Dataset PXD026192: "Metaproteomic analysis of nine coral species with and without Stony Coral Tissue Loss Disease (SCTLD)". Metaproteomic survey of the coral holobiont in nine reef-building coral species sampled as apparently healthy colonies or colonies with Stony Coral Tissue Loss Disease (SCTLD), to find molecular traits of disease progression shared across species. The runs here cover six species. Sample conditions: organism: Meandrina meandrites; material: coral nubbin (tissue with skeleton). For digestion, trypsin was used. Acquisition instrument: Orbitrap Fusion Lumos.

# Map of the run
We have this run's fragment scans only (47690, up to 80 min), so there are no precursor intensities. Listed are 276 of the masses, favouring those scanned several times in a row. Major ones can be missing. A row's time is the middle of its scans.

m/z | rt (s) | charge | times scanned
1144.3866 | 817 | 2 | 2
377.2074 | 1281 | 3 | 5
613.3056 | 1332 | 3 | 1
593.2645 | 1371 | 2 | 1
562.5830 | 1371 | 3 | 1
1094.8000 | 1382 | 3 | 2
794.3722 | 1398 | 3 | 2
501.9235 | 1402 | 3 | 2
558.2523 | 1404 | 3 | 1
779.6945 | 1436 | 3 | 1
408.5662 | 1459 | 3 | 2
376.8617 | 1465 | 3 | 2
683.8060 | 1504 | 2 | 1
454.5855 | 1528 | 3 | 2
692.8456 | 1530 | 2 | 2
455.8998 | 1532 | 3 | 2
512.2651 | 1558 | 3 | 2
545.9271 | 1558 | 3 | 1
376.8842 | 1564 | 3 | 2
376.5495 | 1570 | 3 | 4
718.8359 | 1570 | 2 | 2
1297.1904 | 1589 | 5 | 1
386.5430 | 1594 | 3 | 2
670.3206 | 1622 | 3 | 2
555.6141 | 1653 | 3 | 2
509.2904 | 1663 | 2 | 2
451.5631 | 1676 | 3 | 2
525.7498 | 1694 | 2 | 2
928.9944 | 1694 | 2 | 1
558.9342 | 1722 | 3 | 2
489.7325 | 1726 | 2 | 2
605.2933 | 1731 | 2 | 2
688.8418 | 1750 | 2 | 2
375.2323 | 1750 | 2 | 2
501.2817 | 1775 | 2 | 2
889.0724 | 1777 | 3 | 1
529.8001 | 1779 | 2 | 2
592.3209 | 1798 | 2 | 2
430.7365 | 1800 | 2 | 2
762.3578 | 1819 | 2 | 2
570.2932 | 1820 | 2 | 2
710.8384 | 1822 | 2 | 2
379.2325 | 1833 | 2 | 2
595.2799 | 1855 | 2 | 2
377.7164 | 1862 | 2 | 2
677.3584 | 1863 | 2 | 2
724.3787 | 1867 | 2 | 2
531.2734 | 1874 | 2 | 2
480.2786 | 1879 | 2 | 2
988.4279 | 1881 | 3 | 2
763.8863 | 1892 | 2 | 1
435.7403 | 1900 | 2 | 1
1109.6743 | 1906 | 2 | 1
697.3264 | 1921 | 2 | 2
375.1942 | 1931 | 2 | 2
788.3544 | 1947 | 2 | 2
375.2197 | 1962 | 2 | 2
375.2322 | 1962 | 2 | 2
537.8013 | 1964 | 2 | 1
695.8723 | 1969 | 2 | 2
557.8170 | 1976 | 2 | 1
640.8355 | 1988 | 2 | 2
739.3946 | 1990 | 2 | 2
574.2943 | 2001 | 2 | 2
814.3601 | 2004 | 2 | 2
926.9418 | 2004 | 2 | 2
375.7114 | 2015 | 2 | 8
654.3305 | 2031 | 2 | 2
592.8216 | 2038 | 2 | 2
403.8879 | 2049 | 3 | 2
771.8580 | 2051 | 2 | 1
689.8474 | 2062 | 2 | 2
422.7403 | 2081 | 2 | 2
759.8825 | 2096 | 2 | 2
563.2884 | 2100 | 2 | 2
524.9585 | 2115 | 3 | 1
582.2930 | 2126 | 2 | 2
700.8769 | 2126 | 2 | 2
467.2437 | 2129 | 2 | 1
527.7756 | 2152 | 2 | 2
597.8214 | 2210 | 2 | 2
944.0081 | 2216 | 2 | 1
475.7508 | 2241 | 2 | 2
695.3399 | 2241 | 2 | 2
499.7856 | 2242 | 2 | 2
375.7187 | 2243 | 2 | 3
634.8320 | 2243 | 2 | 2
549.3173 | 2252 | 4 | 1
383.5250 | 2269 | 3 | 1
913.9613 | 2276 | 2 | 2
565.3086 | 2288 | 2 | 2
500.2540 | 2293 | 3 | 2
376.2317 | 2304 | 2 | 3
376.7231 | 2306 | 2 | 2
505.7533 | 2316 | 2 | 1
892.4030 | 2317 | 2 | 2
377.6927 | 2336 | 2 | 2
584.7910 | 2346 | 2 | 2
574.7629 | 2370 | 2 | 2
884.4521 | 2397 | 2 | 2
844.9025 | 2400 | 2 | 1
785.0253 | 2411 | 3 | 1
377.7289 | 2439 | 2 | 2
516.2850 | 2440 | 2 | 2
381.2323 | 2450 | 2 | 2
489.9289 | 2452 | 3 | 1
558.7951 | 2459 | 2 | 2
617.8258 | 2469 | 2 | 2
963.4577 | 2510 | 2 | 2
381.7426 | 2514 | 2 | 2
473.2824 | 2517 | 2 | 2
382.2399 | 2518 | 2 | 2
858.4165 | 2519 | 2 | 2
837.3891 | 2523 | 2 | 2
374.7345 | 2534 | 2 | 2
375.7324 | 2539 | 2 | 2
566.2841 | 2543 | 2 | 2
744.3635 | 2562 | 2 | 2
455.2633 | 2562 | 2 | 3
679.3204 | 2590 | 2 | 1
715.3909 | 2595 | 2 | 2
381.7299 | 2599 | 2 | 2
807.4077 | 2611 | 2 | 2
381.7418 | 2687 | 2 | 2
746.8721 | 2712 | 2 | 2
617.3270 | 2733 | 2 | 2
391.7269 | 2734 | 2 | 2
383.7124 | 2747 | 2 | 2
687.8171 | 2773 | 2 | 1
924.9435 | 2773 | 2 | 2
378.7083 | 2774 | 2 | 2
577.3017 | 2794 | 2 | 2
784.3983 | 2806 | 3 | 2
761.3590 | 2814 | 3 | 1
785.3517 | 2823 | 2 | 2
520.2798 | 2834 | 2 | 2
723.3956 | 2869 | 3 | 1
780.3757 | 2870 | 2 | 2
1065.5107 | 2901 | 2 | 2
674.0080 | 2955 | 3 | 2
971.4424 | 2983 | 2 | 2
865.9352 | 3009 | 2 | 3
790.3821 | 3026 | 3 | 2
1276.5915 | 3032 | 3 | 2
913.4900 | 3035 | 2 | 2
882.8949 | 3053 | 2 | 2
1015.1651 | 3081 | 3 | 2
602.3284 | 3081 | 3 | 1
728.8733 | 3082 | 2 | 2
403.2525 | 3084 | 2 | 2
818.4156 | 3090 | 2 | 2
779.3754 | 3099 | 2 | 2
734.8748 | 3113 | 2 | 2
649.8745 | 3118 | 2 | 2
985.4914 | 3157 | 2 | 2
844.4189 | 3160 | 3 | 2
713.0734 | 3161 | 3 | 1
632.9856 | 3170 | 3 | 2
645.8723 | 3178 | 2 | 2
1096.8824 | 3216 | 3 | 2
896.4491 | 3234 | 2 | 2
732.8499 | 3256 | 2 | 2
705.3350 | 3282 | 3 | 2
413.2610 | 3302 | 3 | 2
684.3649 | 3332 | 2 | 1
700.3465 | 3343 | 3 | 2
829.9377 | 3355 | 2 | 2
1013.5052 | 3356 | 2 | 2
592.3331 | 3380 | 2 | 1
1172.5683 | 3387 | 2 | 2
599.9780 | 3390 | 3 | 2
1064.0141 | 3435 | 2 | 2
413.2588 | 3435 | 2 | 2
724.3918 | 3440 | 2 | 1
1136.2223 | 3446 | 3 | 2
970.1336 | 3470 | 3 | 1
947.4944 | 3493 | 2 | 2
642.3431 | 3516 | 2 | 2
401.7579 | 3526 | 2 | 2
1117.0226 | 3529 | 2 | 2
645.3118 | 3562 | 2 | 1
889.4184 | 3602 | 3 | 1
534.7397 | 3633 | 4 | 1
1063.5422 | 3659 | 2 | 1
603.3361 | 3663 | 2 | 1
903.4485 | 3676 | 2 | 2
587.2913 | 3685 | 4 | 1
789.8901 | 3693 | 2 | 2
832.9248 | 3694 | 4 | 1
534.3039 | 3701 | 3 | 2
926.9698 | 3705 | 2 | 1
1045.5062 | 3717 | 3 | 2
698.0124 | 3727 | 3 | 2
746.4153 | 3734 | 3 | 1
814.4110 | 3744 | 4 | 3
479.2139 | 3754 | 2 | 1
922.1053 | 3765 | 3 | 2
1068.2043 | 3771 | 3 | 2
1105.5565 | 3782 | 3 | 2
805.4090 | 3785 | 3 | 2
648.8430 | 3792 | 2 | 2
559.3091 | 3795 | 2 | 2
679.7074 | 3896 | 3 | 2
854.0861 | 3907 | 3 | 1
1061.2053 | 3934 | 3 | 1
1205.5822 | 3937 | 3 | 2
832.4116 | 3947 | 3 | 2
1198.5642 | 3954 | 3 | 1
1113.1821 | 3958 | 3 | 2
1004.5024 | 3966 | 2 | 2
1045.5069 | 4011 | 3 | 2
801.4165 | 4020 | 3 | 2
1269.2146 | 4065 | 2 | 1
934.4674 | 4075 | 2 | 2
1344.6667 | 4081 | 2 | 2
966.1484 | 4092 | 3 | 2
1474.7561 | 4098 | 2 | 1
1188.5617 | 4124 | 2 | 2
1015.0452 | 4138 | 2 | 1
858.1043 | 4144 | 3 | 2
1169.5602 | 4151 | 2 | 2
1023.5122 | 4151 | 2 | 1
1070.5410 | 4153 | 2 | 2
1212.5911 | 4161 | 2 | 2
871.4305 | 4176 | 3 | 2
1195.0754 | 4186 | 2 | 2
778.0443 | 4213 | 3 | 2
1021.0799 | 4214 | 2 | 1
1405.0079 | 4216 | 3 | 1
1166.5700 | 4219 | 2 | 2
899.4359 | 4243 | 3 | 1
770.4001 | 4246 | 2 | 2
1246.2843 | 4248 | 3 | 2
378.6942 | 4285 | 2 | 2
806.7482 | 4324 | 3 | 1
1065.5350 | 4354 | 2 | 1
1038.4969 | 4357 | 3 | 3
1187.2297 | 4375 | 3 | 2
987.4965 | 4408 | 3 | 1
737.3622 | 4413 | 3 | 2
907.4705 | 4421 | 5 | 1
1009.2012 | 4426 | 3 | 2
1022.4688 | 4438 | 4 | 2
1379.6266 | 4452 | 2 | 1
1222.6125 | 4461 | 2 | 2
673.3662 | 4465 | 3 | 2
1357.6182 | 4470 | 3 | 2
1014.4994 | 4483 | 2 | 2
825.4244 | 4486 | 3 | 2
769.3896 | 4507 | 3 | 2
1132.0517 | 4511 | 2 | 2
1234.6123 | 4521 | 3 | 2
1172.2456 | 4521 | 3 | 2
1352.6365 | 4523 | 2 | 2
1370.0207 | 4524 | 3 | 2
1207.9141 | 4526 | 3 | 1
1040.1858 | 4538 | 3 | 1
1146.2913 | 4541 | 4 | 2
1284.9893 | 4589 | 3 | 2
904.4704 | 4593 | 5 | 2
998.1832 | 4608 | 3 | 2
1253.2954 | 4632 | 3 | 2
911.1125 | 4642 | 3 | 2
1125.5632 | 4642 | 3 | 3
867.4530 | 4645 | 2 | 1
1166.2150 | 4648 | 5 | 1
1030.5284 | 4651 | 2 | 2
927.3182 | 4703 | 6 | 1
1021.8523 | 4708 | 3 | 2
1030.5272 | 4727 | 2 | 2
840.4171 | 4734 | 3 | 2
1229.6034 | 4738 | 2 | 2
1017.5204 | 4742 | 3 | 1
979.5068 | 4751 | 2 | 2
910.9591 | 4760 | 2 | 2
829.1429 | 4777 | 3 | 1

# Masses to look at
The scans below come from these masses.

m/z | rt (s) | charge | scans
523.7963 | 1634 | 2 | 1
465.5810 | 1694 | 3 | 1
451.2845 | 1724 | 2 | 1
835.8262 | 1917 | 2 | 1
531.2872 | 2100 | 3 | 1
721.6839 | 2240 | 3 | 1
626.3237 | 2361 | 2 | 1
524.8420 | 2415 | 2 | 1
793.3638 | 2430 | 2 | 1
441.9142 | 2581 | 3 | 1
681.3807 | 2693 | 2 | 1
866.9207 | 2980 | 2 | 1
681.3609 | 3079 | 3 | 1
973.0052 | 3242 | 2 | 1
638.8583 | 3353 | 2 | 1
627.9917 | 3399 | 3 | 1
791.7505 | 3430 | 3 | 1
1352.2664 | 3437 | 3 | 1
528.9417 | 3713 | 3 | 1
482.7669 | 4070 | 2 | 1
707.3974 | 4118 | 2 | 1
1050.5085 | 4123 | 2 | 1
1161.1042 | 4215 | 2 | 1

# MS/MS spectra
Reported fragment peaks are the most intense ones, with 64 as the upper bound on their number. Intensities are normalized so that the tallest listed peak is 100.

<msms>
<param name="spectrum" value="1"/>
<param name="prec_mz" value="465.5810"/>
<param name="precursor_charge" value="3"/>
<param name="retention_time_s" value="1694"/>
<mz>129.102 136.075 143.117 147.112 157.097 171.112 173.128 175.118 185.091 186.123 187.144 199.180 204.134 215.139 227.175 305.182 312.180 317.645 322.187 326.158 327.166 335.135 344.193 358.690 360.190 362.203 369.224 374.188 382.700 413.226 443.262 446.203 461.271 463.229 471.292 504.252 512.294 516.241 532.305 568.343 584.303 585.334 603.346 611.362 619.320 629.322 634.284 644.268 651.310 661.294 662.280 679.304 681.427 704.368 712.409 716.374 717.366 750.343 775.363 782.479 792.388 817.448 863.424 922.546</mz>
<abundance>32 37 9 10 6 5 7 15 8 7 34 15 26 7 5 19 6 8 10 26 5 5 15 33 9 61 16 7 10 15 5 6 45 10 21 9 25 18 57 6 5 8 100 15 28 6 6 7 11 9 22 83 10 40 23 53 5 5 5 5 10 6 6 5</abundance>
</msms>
Top hit: TDKGNYLAAVGTGK
Reliability: 0.99
Peak assignments:
mz,ion
147.112,y1
204.134,y2
305.182,y3
362.203,y4
461.271,y5
532.305,y6
603.346,y7
516.241,b5
679.304,b6
792.388,b7
863.424,b8
129.102,y1-H2O
186.123,y2-H2O
344.193,y4-H2O
443.262,y5-H2O
585.334,y7-H2O
327.166,b3-H2O
661.294,b6-H2O
662.280,b6-NH3
775.363,b7-NH3
651.310,a6
143.117,int. AV-CO
157.097,int. VG
171.112,int. AV
335.135,int. GNY
463.229,int. KGNY
136.075,imm Y

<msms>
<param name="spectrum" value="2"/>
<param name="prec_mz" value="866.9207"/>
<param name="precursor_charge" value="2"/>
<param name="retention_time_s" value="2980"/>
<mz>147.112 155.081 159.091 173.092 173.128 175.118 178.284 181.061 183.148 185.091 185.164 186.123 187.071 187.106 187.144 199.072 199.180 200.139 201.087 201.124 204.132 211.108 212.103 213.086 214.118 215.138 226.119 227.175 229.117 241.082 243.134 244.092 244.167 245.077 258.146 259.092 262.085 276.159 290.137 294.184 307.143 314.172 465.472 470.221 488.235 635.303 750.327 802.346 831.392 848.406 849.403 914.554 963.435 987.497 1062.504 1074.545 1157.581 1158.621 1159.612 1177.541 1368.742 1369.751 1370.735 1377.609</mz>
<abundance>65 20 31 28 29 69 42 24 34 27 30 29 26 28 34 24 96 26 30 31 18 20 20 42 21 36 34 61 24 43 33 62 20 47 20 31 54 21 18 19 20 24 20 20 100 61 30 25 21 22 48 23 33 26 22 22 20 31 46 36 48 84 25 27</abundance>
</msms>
Top hit: LLEAEDVNVDFPDEK
Reliability: 0.99
Peak assignments:
mz,ion
147.112,y1
276.159,y2
488.235,y4
635.303,y5
750.327,y6
849.403,y7
963.435,y8
1062.504,y9
1177.541,y10
1377.609,y12
227.175,b2
258.146,y2-H2O
470.221,y4-H2O
831.392,y7-H2O
199.180,a2
314.172,int. LEA

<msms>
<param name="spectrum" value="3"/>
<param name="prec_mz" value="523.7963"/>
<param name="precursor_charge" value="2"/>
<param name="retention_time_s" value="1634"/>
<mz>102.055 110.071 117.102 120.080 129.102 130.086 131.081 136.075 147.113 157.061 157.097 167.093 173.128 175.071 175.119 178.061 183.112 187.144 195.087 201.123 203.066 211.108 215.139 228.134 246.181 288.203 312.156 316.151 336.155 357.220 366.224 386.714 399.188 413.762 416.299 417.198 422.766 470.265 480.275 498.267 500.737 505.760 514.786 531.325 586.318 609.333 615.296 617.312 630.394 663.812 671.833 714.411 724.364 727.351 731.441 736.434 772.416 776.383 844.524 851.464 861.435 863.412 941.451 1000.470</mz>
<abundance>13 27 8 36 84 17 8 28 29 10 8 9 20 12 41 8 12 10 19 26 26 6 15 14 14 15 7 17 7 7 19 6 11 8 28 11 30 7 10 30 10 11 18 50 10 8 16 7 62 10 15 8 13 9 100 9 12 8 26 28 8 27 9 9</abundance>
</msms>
Top hit: SDLTVDKLR
Reliability: 0.99
Peak assignments:
mz,ion
175.119,y1
288.203,y2
416.299,y3
531.325,y4
630.394,y5
731.441,y6
366.224,y6++
844.524,y7
422.766,y7++
480.275,y8++
203.066,b2
316.151,b3
417.198,b4
714.411,y6-NH3
357.220,y6-H2O++
413.762,y7-H2O++
399.188,b4-H2O
175.071,a2
514.786,parent-H2O++
173.128,int. TV-CO
183.112,int. TV-H2O
187.144,int. LT-CO
201.123,int. TV
215.139,int. LT

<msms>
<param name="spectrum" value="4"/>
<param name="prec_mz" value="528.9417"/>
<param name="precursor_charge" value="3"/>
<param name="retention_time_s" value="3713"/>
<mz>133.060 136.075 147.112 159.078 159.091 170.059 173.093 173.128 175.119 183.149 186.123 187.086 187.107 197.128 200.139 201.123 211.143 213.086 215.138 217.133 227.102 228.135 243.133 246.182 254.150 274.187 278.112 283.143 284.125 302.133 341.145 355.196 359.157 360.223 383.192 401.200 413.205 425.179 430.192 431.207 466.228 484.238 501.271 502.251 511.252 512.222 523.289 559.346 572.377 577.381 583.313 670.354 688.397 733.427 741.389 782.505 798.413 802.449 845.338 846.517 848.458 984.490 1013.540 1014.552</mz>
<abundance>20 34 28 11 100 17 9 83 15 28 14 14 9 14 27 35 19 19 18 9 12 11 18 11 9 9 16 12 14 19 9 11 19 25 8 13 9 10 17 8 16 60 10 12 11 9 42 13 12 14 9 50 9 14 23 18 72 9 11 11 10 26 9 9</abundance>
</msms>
Top hit: SLETAVWGAFYNVK
Reliability: 0.99
Peak assignments:
mz,ion
147.112,y1
246.182,y2
360.223,y3
523.289,y4
670.354,y5
741.389,y6
798.413,y7
984.490,y8
201.123,b2
502.251,b5
413.205,b4-H2O
484.238,b5-H2O
583.313,b6-H2O
173.128,a2
173.093,int. TA
215.138,int. LE-CO
243.133,int. LE
278.112,int. YN
284.125,int. ETA-H2O
302.133,int. ETA
401.200,int. ETAV
425.179,int. FYN
136.075,imm Y
159.091,imm W

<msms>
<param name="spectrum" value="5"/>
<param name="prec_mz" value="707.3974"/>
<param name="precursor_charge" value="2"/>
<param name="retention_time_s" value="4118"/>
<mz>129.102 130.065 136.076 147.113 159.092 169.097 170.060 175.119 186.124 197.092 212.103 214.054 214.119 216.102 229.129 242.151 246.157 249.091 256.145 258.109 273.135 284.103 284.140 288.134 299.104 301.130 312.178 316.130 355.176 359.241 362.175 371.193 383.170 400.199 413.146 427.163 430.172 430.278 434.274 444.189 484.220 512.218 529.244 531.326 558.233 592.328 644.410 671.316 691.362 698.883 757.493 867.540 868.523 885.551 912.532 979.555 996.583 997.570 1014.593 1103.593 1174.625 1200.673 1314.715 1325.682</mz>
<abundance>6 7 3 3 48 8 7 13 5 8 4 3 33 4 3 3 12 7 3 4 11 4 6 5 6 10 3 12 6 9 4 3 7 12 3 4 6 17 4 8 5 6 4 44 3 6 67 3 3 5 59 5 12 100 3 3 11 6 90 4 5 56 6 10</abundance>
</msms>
Top hit: VNWEQLLTAIAR
Reliability: 0.99
Peak assignments:
mz,ion
175.119,y1
246.157,y2
359.241,y3
430.278,y4
531.326,y5
644.410,y6
757.493,y7
885.551,y8
1014.593,y9
1200.673,y10
1314.715,y11
214.119,b2
400.199,b3
529.244,b4
229.129,y2-NH3
867.540,y8-H2O
868.523,y8-NH3
434.274,y8-H2O++
996.583,y9-H2O
997.570,y9-NH3
592.328,y10-NH3++
197.092,b2-NH3
383.170,b3-NH3
512.218,b4-NH3
186.124,a2
698.883,parent-NH3++
242.151,int. QL
258.109,int. EQ
273.135,int. NW-CO
288.134,int. WE-CO
301.130,int. NW
316.130,int. WE
371.193,int. EQL
430.172,int. NWE
444.189,int. WEQ
558.233,int. NWEQ
159.092,imm W

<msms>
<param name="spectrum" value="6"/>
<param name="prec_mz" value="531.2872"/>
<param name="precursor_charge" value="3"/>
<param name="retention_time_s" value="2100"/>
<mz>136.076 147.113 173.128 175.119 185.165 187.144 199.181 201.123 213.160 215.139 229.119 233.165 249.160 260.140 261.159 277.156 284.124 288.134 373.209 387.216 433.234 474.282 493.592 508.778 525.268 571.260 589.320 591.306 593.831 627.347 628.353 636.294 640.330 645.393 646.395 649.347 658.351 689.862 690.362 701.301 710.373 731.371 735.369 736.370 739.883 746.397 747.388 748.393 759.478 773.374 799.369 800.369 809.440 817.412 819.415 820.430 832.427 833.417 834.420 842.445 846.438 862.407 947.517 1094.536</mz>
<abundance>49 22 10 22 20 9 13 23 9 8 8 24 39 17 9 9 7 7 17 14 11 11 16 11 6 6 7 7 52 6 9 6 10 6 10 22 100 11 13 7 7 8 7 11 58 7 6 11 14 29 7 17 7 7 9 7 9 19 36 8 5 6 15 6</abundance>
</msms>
Top hit: LYEGLKDLAEERR
Reliability: 0.99
Peak assignments:
mz,ion
175.119,y1
387.216,y6++
508.778,y8++
593.831,y10++
658.351,y11++
739.883,y12++
493.592,y12+++
277.156,b2
649.347,y11-H2O++
731.371,y12-NH3++
249.160,a2
201.123,int. DL-CO
229.119,int. DL
136.076,imm Y

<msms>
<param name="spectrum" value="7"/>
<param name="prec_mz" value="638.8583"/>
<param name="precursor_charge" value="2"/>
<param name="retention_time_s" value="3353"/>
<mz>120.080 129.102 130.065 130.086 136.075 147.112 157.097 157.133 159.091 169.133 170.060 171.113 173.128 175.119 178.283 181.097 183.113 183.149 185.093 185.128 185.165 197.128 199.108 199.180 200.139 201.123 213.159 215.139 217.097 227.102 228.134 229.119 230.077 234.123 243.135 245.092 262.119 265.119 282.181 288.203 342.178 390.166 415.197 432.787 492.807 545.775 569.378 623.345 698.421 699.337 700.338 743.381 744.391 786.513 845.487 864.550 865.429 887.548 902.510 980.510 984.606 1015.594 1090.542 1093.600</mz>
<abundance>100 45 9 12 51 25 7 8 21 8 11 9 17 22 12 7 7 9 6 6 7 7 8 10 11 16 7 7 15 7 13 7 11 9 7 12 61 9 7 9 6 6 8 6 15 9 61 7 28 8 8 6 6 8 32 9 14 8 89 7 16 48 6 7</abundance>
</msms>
Top hit: FNLGFEPAIIR
Reliability: 0.99
Peak assignments:
mz,ion
175.119,y1
288.203,y2
569.378,y5
698.421,y6
845.487,y7
902.510,y8
1015.594,y9
262.119,b2
245.092,b2-NH3
415.197,b4-NH3
234.123,a2
157.133,int. AI-CO
171.113,int. LG
185.128,int. AI
199.108,int. EP-CO
200.139,int. NL-CO
227.102,int. EP
228.134,int. NL
282.181,int. PAI
120.080,imm F

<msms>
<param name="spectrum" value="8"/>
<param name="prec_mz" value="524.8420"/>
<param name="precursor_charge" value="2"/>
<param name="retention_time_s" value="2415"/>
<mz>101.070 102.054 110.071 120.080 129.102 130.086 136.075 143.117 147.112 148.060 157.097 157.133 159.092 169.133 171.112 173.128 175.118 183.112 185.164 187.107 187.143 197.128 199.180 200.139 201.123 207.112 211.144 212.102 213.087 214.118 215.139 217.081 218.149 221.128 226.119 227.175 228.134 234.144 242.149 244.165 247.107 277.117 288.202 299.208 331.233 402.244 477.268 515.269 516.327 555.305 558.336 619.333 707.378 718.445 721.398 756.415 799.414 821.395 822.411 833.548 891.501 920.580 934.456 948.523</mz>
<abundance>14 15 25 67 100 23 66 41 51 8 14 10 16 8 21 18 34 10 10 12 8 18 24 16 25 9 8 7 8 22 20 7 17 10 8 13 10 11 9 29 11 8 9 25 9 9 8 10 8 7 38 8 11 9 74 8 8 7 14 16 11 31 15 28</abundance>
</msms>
Top hit: KSYLLLLAK
Reliability: 0.99
Peak assignments:
mz,ion
147.112,y1
218.149,y2
331.233,y3
833.548,y7
920.580,y8
718.445,b6
129.102,y1-H2O
130.086,y1-NH3
200.139,y2-H2O
201.123,y2-NH3
516.327,parent-NH3++
477.268,int. SYLL
136.075,imm Y

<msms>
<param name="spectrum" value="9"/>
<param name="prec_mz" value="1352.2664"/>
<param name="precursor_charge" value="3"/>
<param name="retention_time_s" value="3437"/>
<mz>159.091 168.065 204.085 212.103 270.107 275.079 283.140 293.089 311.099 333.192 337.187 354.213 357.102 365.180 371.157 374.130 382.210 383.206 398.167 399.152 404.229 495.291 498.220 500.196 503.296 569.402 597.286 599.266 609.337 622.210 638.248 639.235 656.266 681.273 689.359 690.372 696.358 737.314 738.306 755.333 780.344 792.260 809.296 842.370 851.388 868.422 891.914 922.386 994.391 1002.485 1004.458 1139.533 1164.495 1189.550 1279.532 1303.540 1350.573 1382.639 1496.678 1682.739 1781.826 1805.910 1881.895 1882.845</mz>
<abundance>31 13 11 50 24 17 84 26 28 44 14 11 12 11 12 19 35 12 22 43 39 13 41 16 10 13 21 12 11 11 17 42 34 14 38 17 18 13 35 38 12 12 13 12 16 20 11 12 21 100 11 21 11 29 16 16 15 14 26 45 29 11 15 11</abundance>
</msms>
Top hit: NGSDPNAVINN[+0.9840]GM[+15.9949]DFEPGDEVVVWNENHPTNGDVAWK
Reliability: 0.20
Could also be: NGSDPNAVINNGM[+15.9949]DFEPGDEVVVWNENHPTN[+0.9840]GDVAWK [0.15]; NGSDPNAVINNGMDFEPGDEVVVWNENH[+15.9949]PTNGDVAWK isolated at M+1 [0.05]
Peak assignments (best match):
mz,ion
333.192,y2
404.229,y3
503.296,y4
374.130,b4
656.266,b7
755.333,b8
868.422,b9
357.102,b4-NH3
638.248,b7-H2O
639.235,b7-NH3
737.314,b8-H2O
738.306,b8-NH3
851.388,b9-NH3
270.107,int. PGD
283.140,int. PNA
382.210,int. PNAV
398.167,int. DPNA
399.152,int. EPGD
495.291,int. PNAVI
498.220,int. PGDEV
597.286,int. PGDEVV
609.337,int. PNAVIN
159.091,imm W

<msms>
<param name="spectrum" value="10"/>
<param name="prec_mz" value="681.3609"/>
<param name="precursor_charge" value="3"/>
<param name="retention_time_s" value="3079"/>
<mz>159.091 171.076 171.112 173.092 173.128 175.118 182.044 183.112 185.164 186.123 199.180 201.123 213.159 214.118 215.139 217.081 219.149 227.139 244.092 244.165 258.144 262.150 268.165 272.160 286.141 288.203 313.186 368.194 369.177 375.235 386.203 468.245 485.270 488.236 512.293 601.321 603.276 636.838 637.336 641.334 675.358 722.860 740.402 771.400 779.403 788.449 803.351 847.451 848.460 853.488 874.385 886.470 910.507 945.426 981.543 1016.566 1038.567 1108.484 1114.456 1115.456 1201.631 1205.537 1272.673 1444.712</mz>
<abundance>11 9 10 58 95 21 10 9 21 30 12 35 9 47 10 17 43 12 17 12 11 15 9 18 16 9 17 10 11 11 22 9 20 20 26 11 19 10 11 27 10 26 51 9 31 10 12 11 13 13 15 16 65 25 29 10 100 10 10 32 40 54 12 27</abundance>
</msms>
Top hit: TAVNVIGDAYGAGIVEHLSR
Reliability: 0.99
Peak assignments:
mz,ion
175.118,y1
262.150,y2
375.235,y3
512.293,y4
641.334,y5
740.402,y6
853.488,y7
910.507,y8
981.543,y9
1038.567,y10
1201.631,y11
601.321,y11++
1272.673,y12
636.838,y12++
1444.712,y14
722.860,y14++
779.403,y15++
173.092,b2
272.160,b3
386.203,b4
485.270,b5
368.194,b4-H2O
369.177,b4-NH3
468.245,b5-NH3
244.165,a3
675.358,parent-H2O+++
171.112,int. AV
173.128,int. LS-CO
183.112,int. LS-H2O
185.164,int. VI-CO
186.123,int. VN-CO
201.123,int. LS
213.159,int. VI
214.118,int. VN
244.092,int. GDA
286.141,int. IGD
313.186,int. VNV
637.336,y12++ M+1

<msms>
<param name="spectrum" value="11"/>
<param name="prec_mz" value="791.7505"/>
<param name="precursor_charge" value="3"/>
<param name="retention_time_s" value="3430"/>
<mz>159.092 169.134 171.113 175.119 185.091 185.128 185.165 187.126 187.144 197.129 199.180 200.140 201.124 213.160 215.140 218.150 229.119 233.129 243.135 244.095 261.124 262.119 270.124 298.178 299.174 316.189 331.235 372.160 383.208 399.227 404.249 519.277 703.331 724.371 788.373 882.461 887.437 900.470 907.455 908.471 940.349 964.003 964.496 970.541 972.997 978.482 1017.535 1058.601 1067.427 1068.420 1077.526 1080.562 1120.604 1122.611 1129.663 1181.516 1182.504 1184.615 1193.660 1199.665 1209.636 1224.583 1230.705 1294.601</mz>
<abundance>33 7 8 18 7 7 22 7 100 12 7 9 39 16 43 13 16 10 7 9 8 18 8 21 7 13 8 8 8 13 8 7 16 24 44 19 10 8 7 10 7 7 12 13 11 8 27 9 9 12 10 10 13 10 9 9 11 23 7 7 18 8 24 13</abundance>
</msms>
Top hit: TITIEGDGN[+0.9840]QLTAEELKDIIAK
Reliability: 0.75
Could also be: TITIEGDGNQ[+0.9840]LTAEELKDIIAK [0.10]
Peak assignments (best match):
mz,ion
218.150,y2
331.235,y3
1058.601,y9
1129.663,y10
1230.705,y11
908.471,y17++
972.997,y18++
215.140,b2
316.189,b3
200.140,y2-H2O
201.124,y2-NH3
964.003,y18-H2O++
964.496,y18-NH3++
197.129,b2-H2O
298.178,b3-H2O
187.144,a2

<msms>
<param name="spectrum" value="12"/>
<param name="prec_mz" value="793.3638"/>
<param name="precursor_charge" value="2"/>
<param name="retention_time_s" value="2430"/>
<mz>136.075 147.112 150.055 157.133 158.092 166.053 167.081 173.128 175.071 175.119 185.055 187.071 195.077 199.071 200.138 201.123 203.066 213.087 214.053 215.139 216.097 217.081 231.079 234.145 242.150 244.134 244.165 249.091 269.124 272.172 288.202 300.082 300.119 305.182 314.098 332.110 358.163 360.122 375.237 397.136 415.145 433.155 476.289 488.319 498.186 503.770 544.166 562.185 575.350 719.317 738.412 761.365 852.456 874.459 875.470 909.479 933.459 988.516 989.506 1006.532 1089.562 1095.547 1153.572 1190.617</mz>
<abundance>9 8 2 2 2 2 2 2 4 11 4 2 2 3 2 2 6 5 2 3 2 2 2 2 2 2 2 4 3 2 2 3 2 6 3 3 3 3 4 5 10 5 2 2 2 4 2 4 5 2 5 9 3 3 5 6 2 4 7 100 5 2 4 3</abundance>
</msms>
Top hit: DSETM[+15.9949]PGNYSLSIR
Reliability: 0.99
Peak assignments:
mz,ion
175.119,y1
288.202,y2
375.237,y3
488.319,y4
575.350,y5
738.412,y6
852.456,y7
909.479,y8
1006.532,y9
503.770,y9++
1153.572,y10
203.066,b2
332.110,b3
433.155,b4
158.092,y1-NH3
988.516,y9-H2O
989.506,y9-NH3
1089.562,y10-CH4SO
1190.617,y11-CH4SO
185.055,b2-H2O
314.098,b3-H2O
415.145,b4-H2O
562.185,b5-H2O
175.071,a2
761.365,parent-CH4SO++
173.128,int. SL-CO
199.071,int. SE-H2O
201.123,int. SL
217.081,int. SE
231.079,int. TM[+15.9949]-H2O
249.091,int. TM[+15.9949]
269.124,int. PGN
136.075,imm Y

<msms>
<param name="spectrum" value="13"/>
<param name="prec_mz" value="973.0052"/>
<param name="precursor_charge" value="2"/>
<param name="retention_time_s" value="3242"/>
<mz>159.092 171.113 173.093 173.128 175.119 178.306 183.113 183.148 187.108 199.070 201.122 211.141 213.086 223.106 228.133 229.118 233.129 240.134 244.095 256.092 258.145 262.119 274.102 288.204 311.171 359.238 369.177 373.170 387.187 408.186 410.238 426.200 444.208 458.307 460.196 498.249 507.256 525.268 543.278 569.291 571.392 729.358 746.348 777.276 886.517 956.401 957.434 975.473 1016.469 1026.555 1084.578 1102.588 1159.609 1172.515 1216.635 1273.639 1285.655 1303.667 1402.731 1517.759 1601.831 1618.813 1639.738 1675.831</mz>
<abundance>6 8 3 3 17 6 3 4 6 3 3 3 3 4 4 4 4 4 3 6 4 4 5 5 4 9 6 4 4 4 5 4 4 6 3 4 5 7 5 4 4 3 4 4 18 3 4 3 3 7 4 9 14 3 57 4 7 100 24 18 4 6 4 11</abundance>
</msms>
Top hit: VGLGTDVSGGESPSMLVAIR
Reliability: 0.99
Peak assignments:
mz,ion
175.119,y1
288.204,y2
359.238,y3
458.307,y4
571.392,y5
886.517,y8
1102.588,y10
1159.609,y11
1216.635,y12
1303.667,y13
1402.731,y14
1517.759,y15
1618.813,y16
1675.831,y17
543.278,b6
1084.578,y10-H2O
1285.655,y13-H2O
410.238,b5-H2O
525.268,b6-H2O
171.113,int. GL
187.108,int. VS
228.133,int. GLG
244.095,int. GGE
256.092,int. GTD-H2O
274.102,int. GTD
373.170,int. GTDV
387.187,int. LGTD

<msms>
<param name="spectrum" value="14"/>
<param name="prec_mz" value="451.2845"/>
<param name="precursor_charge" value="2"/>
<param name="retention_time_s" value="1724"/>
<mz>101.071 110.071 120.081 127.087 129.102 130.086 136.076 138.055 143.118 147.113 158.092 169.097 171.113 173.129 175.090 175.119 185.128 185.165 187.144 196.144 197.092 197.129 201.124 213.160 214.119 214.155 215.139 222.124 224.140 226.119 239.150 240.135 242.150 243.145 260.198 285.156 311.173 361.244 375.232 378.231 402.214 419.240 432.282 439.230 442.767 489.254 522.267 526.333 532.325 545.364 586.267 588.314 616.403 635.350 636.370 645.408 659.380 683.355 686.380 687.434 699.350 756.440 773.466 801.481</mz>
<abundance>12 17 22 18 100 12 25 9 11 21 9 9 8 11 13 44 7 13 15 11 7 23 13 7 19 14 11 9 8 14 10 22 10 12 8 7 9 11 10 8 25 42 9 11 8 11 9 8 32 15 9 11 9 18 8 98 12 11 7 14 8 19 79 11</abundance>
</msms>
Top hit: KQIIPFR
Reliability: 0.99
Peak assignments:
mz,ion
175.119,y1
419.240,y3
532.325,y4
645.408,y5
773.466,y6
158.092,y1-NH3
402.214,y3-NH3
756.440,y6-NH3
239.150,b2-H2O
240.135,b2-NH3
442.767,parent-NH3++
101.071,imm Q
120.081,imm F

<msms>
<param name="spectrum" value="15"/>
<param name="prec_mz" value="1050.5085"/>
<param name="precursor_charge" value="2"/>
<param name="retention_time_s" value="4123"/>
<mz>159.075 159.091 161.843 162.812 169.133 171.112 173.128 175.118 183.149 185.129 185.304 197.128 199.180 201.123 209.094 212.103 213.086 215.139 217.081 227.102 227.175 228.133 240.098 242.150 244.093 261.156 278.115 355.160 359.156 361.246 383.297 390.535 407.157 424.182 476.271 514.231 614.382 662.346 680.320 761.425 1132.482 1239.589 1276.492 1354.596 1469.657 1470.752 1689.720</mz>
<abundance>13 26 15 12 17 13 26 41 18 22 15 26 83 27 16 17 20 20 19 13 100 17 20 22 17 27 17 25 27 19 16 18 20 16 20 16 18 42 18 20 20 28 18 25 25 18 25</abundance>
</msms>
Top hit: LLLAGYDDFNCNVWDTLK
Reliability: 0.99
Peak assignments:
mz,ion
361.246,y3
476.271,y4
662.346,y5
761.425,y6
1239.589,y10
1354.596,y11
1469.657,y12
1689.720,y14
227.175,b2
199.180,a2
242.150,int. LAG
407.157,int. AGYD
159.091,imm W

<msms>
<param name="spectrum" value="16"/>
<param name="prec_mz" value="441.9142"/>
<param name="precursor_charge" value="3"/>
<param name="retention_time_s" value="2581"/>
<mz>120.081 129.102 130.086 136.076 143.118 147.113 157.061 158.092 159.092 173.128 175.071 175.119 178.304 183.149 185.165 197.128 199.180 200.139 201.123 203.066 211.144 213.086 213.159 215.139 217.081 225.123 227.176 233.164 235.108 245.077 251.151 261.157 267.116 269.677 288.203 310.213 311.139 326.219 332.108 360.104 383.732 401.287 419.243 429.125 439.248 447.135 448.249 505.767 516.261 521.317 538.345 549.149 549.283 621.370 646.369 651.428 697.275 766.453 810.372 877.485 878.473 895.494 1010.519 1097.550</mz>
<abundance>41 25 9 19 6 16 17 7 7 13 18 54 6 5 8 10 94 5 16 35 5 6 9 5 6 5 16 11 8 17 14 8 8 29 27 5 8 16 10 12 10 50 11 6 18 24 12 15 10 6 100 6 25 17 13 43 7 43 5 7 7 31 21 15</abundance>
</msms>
Top hit: unassigned

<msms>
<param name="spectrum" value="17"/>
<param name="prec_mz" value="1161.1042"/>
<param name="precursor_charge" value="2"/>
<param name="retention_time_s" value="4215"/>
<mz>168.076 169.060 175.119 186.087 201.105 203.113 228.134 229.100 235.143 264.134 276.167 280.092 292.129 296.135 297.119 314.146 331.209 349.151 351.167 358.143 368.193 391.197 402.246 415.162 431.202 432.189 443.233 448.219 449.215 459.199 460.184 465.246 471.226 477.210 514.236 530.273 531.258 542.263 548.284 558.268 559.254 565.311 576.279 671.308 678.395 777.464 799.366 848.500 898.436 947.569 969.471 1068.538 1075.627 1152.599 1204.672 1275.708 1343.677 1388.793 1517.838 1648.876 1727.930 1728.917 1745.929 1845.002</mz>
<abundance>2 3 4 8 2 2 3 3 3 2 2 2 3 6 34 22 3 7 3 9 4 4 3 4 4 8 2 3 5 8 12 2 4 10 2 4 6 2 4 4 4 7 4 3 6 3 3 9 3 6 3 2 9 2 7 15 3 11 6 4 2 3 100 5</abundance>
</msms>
Top hit: QGQYVPMEIAEQVAVIYAGVR
Reliability: 0.99
Peak assignments:
mz,ion
175.119,y1
331.209,y3
402.246,y4
565.311,y5
678.395,y6
777.464,y7
848.500,y8
947.569,y9
1075.627,y10
1204.672,y11
1275.708,y12
1388.793,y13
1517.838,y14
1648.876,y15
1745.929,y16
1845.002,y17
186.087,b2
314.146,b3
477.210,b4
576.279,b5
548.284,y5-NH3
1727.930,y16-H2O
1728.917,y16-NH3
168.076,b2-H2O
169.060,b2-NH3
296.135,b3-H2O
297.119,b3-NH3
459.199,b4-H2O
460.184,b4-NH3
558.268,b5-H2O
559.254,b5-NH3
449.215,a4
1152.599,parent-NH3++
201.105,int. PM-CO
228.134,int. QV
229.100,int. PM
264.134,int. QY-CO
292.129,int. QY
349.151,int. GQY
358.143,int. PME
391.197,int. QYV
448.219,int. GQYV
471.226,int. PMEI
542.263,int. PMEIA
671.308,int. PMEIAE

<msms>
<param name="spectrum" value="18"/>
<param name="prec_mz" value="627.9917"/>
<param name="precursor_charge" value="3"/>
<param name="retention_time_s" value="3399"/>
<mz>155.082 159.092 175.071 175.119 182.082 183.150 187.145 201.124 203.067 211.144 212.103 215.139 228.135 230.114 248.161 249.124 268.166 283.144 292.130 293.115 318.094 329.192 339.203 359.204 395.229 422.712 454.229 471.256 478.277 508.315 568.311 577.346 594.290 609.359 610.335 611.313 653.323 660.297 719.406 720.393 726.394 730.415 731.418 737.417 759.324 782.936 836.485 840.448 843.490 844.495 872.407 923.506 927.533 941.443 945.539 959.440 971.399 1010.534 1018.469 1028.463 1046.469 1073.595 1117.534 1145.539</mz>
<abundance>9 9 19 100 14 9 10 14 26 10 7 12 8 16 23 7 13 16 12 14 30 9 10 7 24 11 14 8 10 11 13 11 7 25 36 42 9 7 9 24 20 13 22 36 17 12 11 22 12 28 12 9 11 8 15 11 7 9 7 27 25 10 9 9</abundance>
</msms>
Top hit: SDDLGRDLSSVQTLFTK
Reliability: 0.99
Peak assignments:
mz,ion
248.161,y2
395.229,y3
508.315,y4
609.359,y5
737.417,y6
836.485,y7
726.394,y13++
782.936,y14++
840.448,y15++
203.067,b2
318.094,b3
759.324,b7
872.407,b8
959.440,b9
1046.469,b10
1145.539,b11
719.406,y6-H2O
720.393,y6-NH3
611.313,y11-NH3++
1028.463,b10-H2O
175.071,a2
187.145,int. TL-CO
201.124,int. LS
212.103,int. QT-H2O
215.139,int. TL
228.135,int. VQ
230.114,int. QT
249.124,int. FT

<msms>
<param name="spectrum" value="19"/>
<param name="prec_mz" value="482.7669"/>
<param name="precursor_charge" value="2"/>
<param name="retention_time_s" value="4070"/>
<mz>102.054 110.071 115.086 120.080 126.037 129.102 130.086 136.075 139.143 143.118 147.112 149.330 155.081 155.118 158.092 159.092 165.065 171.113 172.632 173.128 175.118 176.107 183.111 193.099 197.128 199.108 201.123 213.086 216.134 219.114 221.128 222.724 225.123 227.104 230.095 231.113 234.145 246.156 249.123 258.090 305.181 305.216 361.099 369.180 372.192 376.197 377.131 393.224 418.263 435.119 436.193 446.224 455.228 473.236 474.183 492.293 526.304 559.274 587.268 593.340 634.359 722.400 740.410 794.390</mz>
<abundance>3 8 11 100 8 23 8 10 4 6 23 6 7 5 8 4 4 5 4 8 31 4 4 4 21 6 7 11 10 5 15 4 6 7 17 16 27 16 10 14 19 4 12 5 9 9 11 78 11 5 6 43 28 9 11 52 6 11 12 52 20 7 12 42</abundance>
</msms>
Top hit: [-17.0265]-QLFTVFAR
Reliability: 0.95
Peak assignments:
mz,ion
175.118,y1
246.156,y2
393.224,y3
492.293,y4
593.340,y5
740.410,y6
225.123,b2
372.192,b3
473.236,b4
158.092,y1-NH3
376.197,y3-NH3
722.400,y6-H2O
455.228,b4-H2O
197.128,a2
173.128,int. TV-CO
183.111,int. TV-H2O
201.123,int. TV
219.114,int. FA
221.128,int. FT-CO
231.113,int. FT-H2O
249.123,int. FT
120.080,imm F

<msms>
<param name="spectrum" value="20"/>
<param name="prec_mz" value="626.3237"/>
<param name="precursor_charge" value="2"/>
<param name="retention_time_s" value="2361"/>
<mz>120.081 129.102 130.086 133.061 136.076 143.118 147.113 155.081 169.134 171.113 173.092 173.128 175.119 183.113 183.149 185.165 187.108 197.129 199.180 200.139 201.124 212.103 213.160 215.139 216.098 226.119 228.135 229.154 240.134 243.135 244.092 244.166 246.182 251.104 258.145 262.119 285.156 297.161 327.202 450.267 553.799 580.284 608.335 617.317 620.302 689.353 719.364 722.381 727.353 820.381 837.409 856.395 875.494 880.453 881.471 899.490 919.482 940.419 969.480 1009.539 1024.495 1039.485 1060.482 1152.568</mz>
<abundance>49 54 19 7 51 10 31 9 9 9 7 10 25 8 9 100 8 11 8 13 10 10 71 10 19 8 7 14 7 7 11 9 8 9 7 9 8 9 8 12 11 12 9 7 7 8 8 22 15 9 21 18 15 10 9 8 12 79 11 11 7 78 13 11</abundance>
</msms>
Top hit: VLVCDNGTGFVK
Reliability: 0.99
Peak assignments:
mz,ion
147.113,y1
246.182,y2
450.267,y4
608.335,y6
722.381,y7
837.409,y8
940.419,y9
1039.485,y10
1152.568,y11
213.160,b2
129.102,y1-H2O
130.086,y1-NH3
229.154,y2-NH3
820.381,y8-NH3
185.165,a2
617.317,parent-H2O++
216.098,int. GTG
120.081,imm F

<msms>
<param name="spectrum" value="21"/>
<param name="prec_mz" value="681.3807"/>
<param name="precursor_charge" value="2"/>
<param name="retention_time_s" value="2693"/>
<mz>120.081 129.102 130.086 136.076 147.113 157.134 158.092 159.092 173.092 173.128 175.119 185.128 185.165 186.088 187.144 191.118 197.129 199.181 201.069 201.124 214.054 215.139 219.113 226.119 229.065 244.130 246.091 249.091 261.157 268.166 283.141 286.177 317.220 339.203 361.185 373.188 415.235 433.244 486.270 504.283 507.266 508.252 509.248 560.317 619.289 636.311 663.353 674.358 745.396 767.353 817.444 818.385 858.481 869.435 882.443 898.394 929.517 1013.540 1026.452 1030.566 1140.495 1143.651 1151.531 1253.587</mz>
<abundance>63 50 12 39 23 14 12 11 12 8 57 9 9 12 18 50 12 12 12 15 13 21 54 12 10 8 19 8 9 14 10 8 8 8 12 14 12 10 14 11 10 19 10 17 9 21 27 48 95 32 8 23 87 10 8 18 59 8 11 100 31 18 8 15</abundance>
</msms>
Top hit: AFITALANGNTIR
Reliability: 0.99
Peak assignments:
mz,ion
175.119,y1
560.317,y5
674.358,y6
745.396,y7
858.481,y8
929.517,y9
1030.566,y10
1143.651,y11
219.113,b2
433.244,b4
504.283,b5
158.092,y1-NH3
1013.540,y10-NH3
415.235,b4-H2O
486.270,b5-H2O
191.118,a2
157.134,int. AL-CO
173.092,int. TA
185.128,int. AL
186.088,int. AN
187.144,int. IT-CO
197.129,int. IT-H2O
215.139,int. IT
268.166,int. ITA-H2O
286.177,int. ITA
120.081,imm F

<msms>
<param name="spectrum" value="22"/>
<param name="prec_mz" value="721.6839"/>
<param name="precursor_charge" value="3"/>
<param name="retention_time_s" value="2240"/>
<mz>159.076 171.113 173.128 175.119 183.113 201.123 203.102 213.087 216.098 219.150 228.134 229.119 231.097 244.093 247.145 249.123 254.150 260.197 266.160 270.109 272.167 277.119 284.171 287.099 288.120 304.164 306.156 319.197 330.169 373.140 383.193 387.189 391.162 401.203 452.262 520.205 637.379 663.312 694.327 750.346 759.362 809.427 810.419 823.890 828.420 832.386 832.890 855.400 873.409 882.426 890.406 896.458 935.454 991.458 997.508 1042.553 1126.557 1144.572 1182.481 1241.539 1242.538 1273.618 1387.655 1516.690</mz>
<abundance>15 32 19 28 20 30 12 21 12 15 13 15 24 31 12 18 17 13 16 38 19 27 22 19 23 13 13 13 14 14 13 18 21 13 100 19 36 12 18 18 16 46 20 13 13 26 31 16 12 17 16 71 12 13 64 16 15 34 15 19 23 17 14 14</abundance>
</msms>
Top hit: IGTEVFENEFTSGDGKPAHK
Reliability: 0.99
Peak assignments:
mz,ion
284.171,y2
452.262,y4
637.379,y6
319.197,y6++
809.427,y8
896.458,y9
997.508,y10
1144.572,y11
1273.618,y12
1387.655,y13
694.327,y13++
1516.690,y14
832.386,y15++
171.113,b2
401.203,b4
266.160,y2-H2O
1126.557,y11-H2O
750.346,y14-NH3++
254.150,b3-H2O
383.193,b4-H2O
873.409,b8-NH3
159.076,int. GT
201.123,int. EV-CO
203.102,int. TE-CO
213.087,int. TE-H2O
216.098,int. EN-CO
219.150,int. VF-CO
229.119,int. EV
231.097,int. TE
244.093,int. EN
247.145,int. VF
249.123,int. FT
270.109,int. GTE-H2O
277.119,int. FE
288.120,int. GTE
306.156,int. PAH
387.189,int. GTEV
391.162,int. FEN
520.205,int. FENE
832.890,y15++ M+1

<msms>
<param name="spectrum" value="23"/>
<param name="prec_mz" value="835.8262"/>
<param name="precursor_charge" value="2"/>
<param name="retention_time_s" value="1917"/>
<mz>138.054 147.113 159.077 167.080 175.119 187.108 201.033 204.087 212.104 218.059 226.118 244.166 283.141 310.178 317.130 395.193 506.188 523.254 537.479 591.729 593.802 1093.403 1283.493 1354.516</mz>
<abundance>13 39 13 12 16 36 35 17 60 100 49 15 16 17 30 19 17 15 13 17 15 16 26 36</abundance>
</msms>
Top hit: none found

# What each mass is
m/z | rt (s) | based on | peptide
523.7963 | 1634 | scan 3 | SDLTVDKLR
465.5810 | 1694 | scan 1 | TDKGNYLAAVGTGK
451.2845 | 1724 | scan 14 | KQIIPFR
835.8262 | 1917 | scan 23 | unassigned
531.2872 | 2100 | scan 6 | LYEGLKDLAEERR
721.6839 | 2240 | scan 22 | IGTEVFENEFTSGDGKPAHK
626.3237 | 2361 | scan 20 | VLVCDNGTGFVK
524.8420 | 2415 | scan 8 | KSYLLLLAK
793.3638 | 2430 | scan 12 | DSETM[+15.9949]PGNYSLSIR
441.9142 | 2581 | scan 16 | unassigned
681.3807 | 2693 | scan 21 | AFITALANGNTIR
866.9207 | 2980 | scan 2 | LLEAEDVNVDFPDEK
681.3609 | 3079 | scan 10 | TAVNVIGDAYGAGIVEHLSR
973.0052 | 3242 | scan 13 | VGLGTDVSGGESPSMLVAIR
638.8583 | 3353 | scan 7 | FNLGFEPAIIR
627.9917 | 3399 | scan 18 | SDDLGRDLSSVQTLFTK
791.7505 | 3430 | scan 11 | TITIEGDGN[+0.9840]QLTAEELKDIIAK (site uncertain)
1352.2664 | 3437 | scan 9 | NGSDPNAVINN[+0.9840]GM[+15.9949]DFEPGDEVVVWNENHPTNGDVAWK (only a guess)
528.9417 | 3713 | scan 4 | SLETAVWGAFYNVK
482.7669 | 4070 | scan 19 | [-17.0265]-QLFTVFAR
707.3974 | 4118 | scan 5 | VNWEQLLTAIAR
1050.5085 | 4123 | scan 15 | LLLAGYDDFNCNVWDTLK
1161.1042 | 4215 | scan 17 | QGQYVPMEIAEQVAVIYAGVR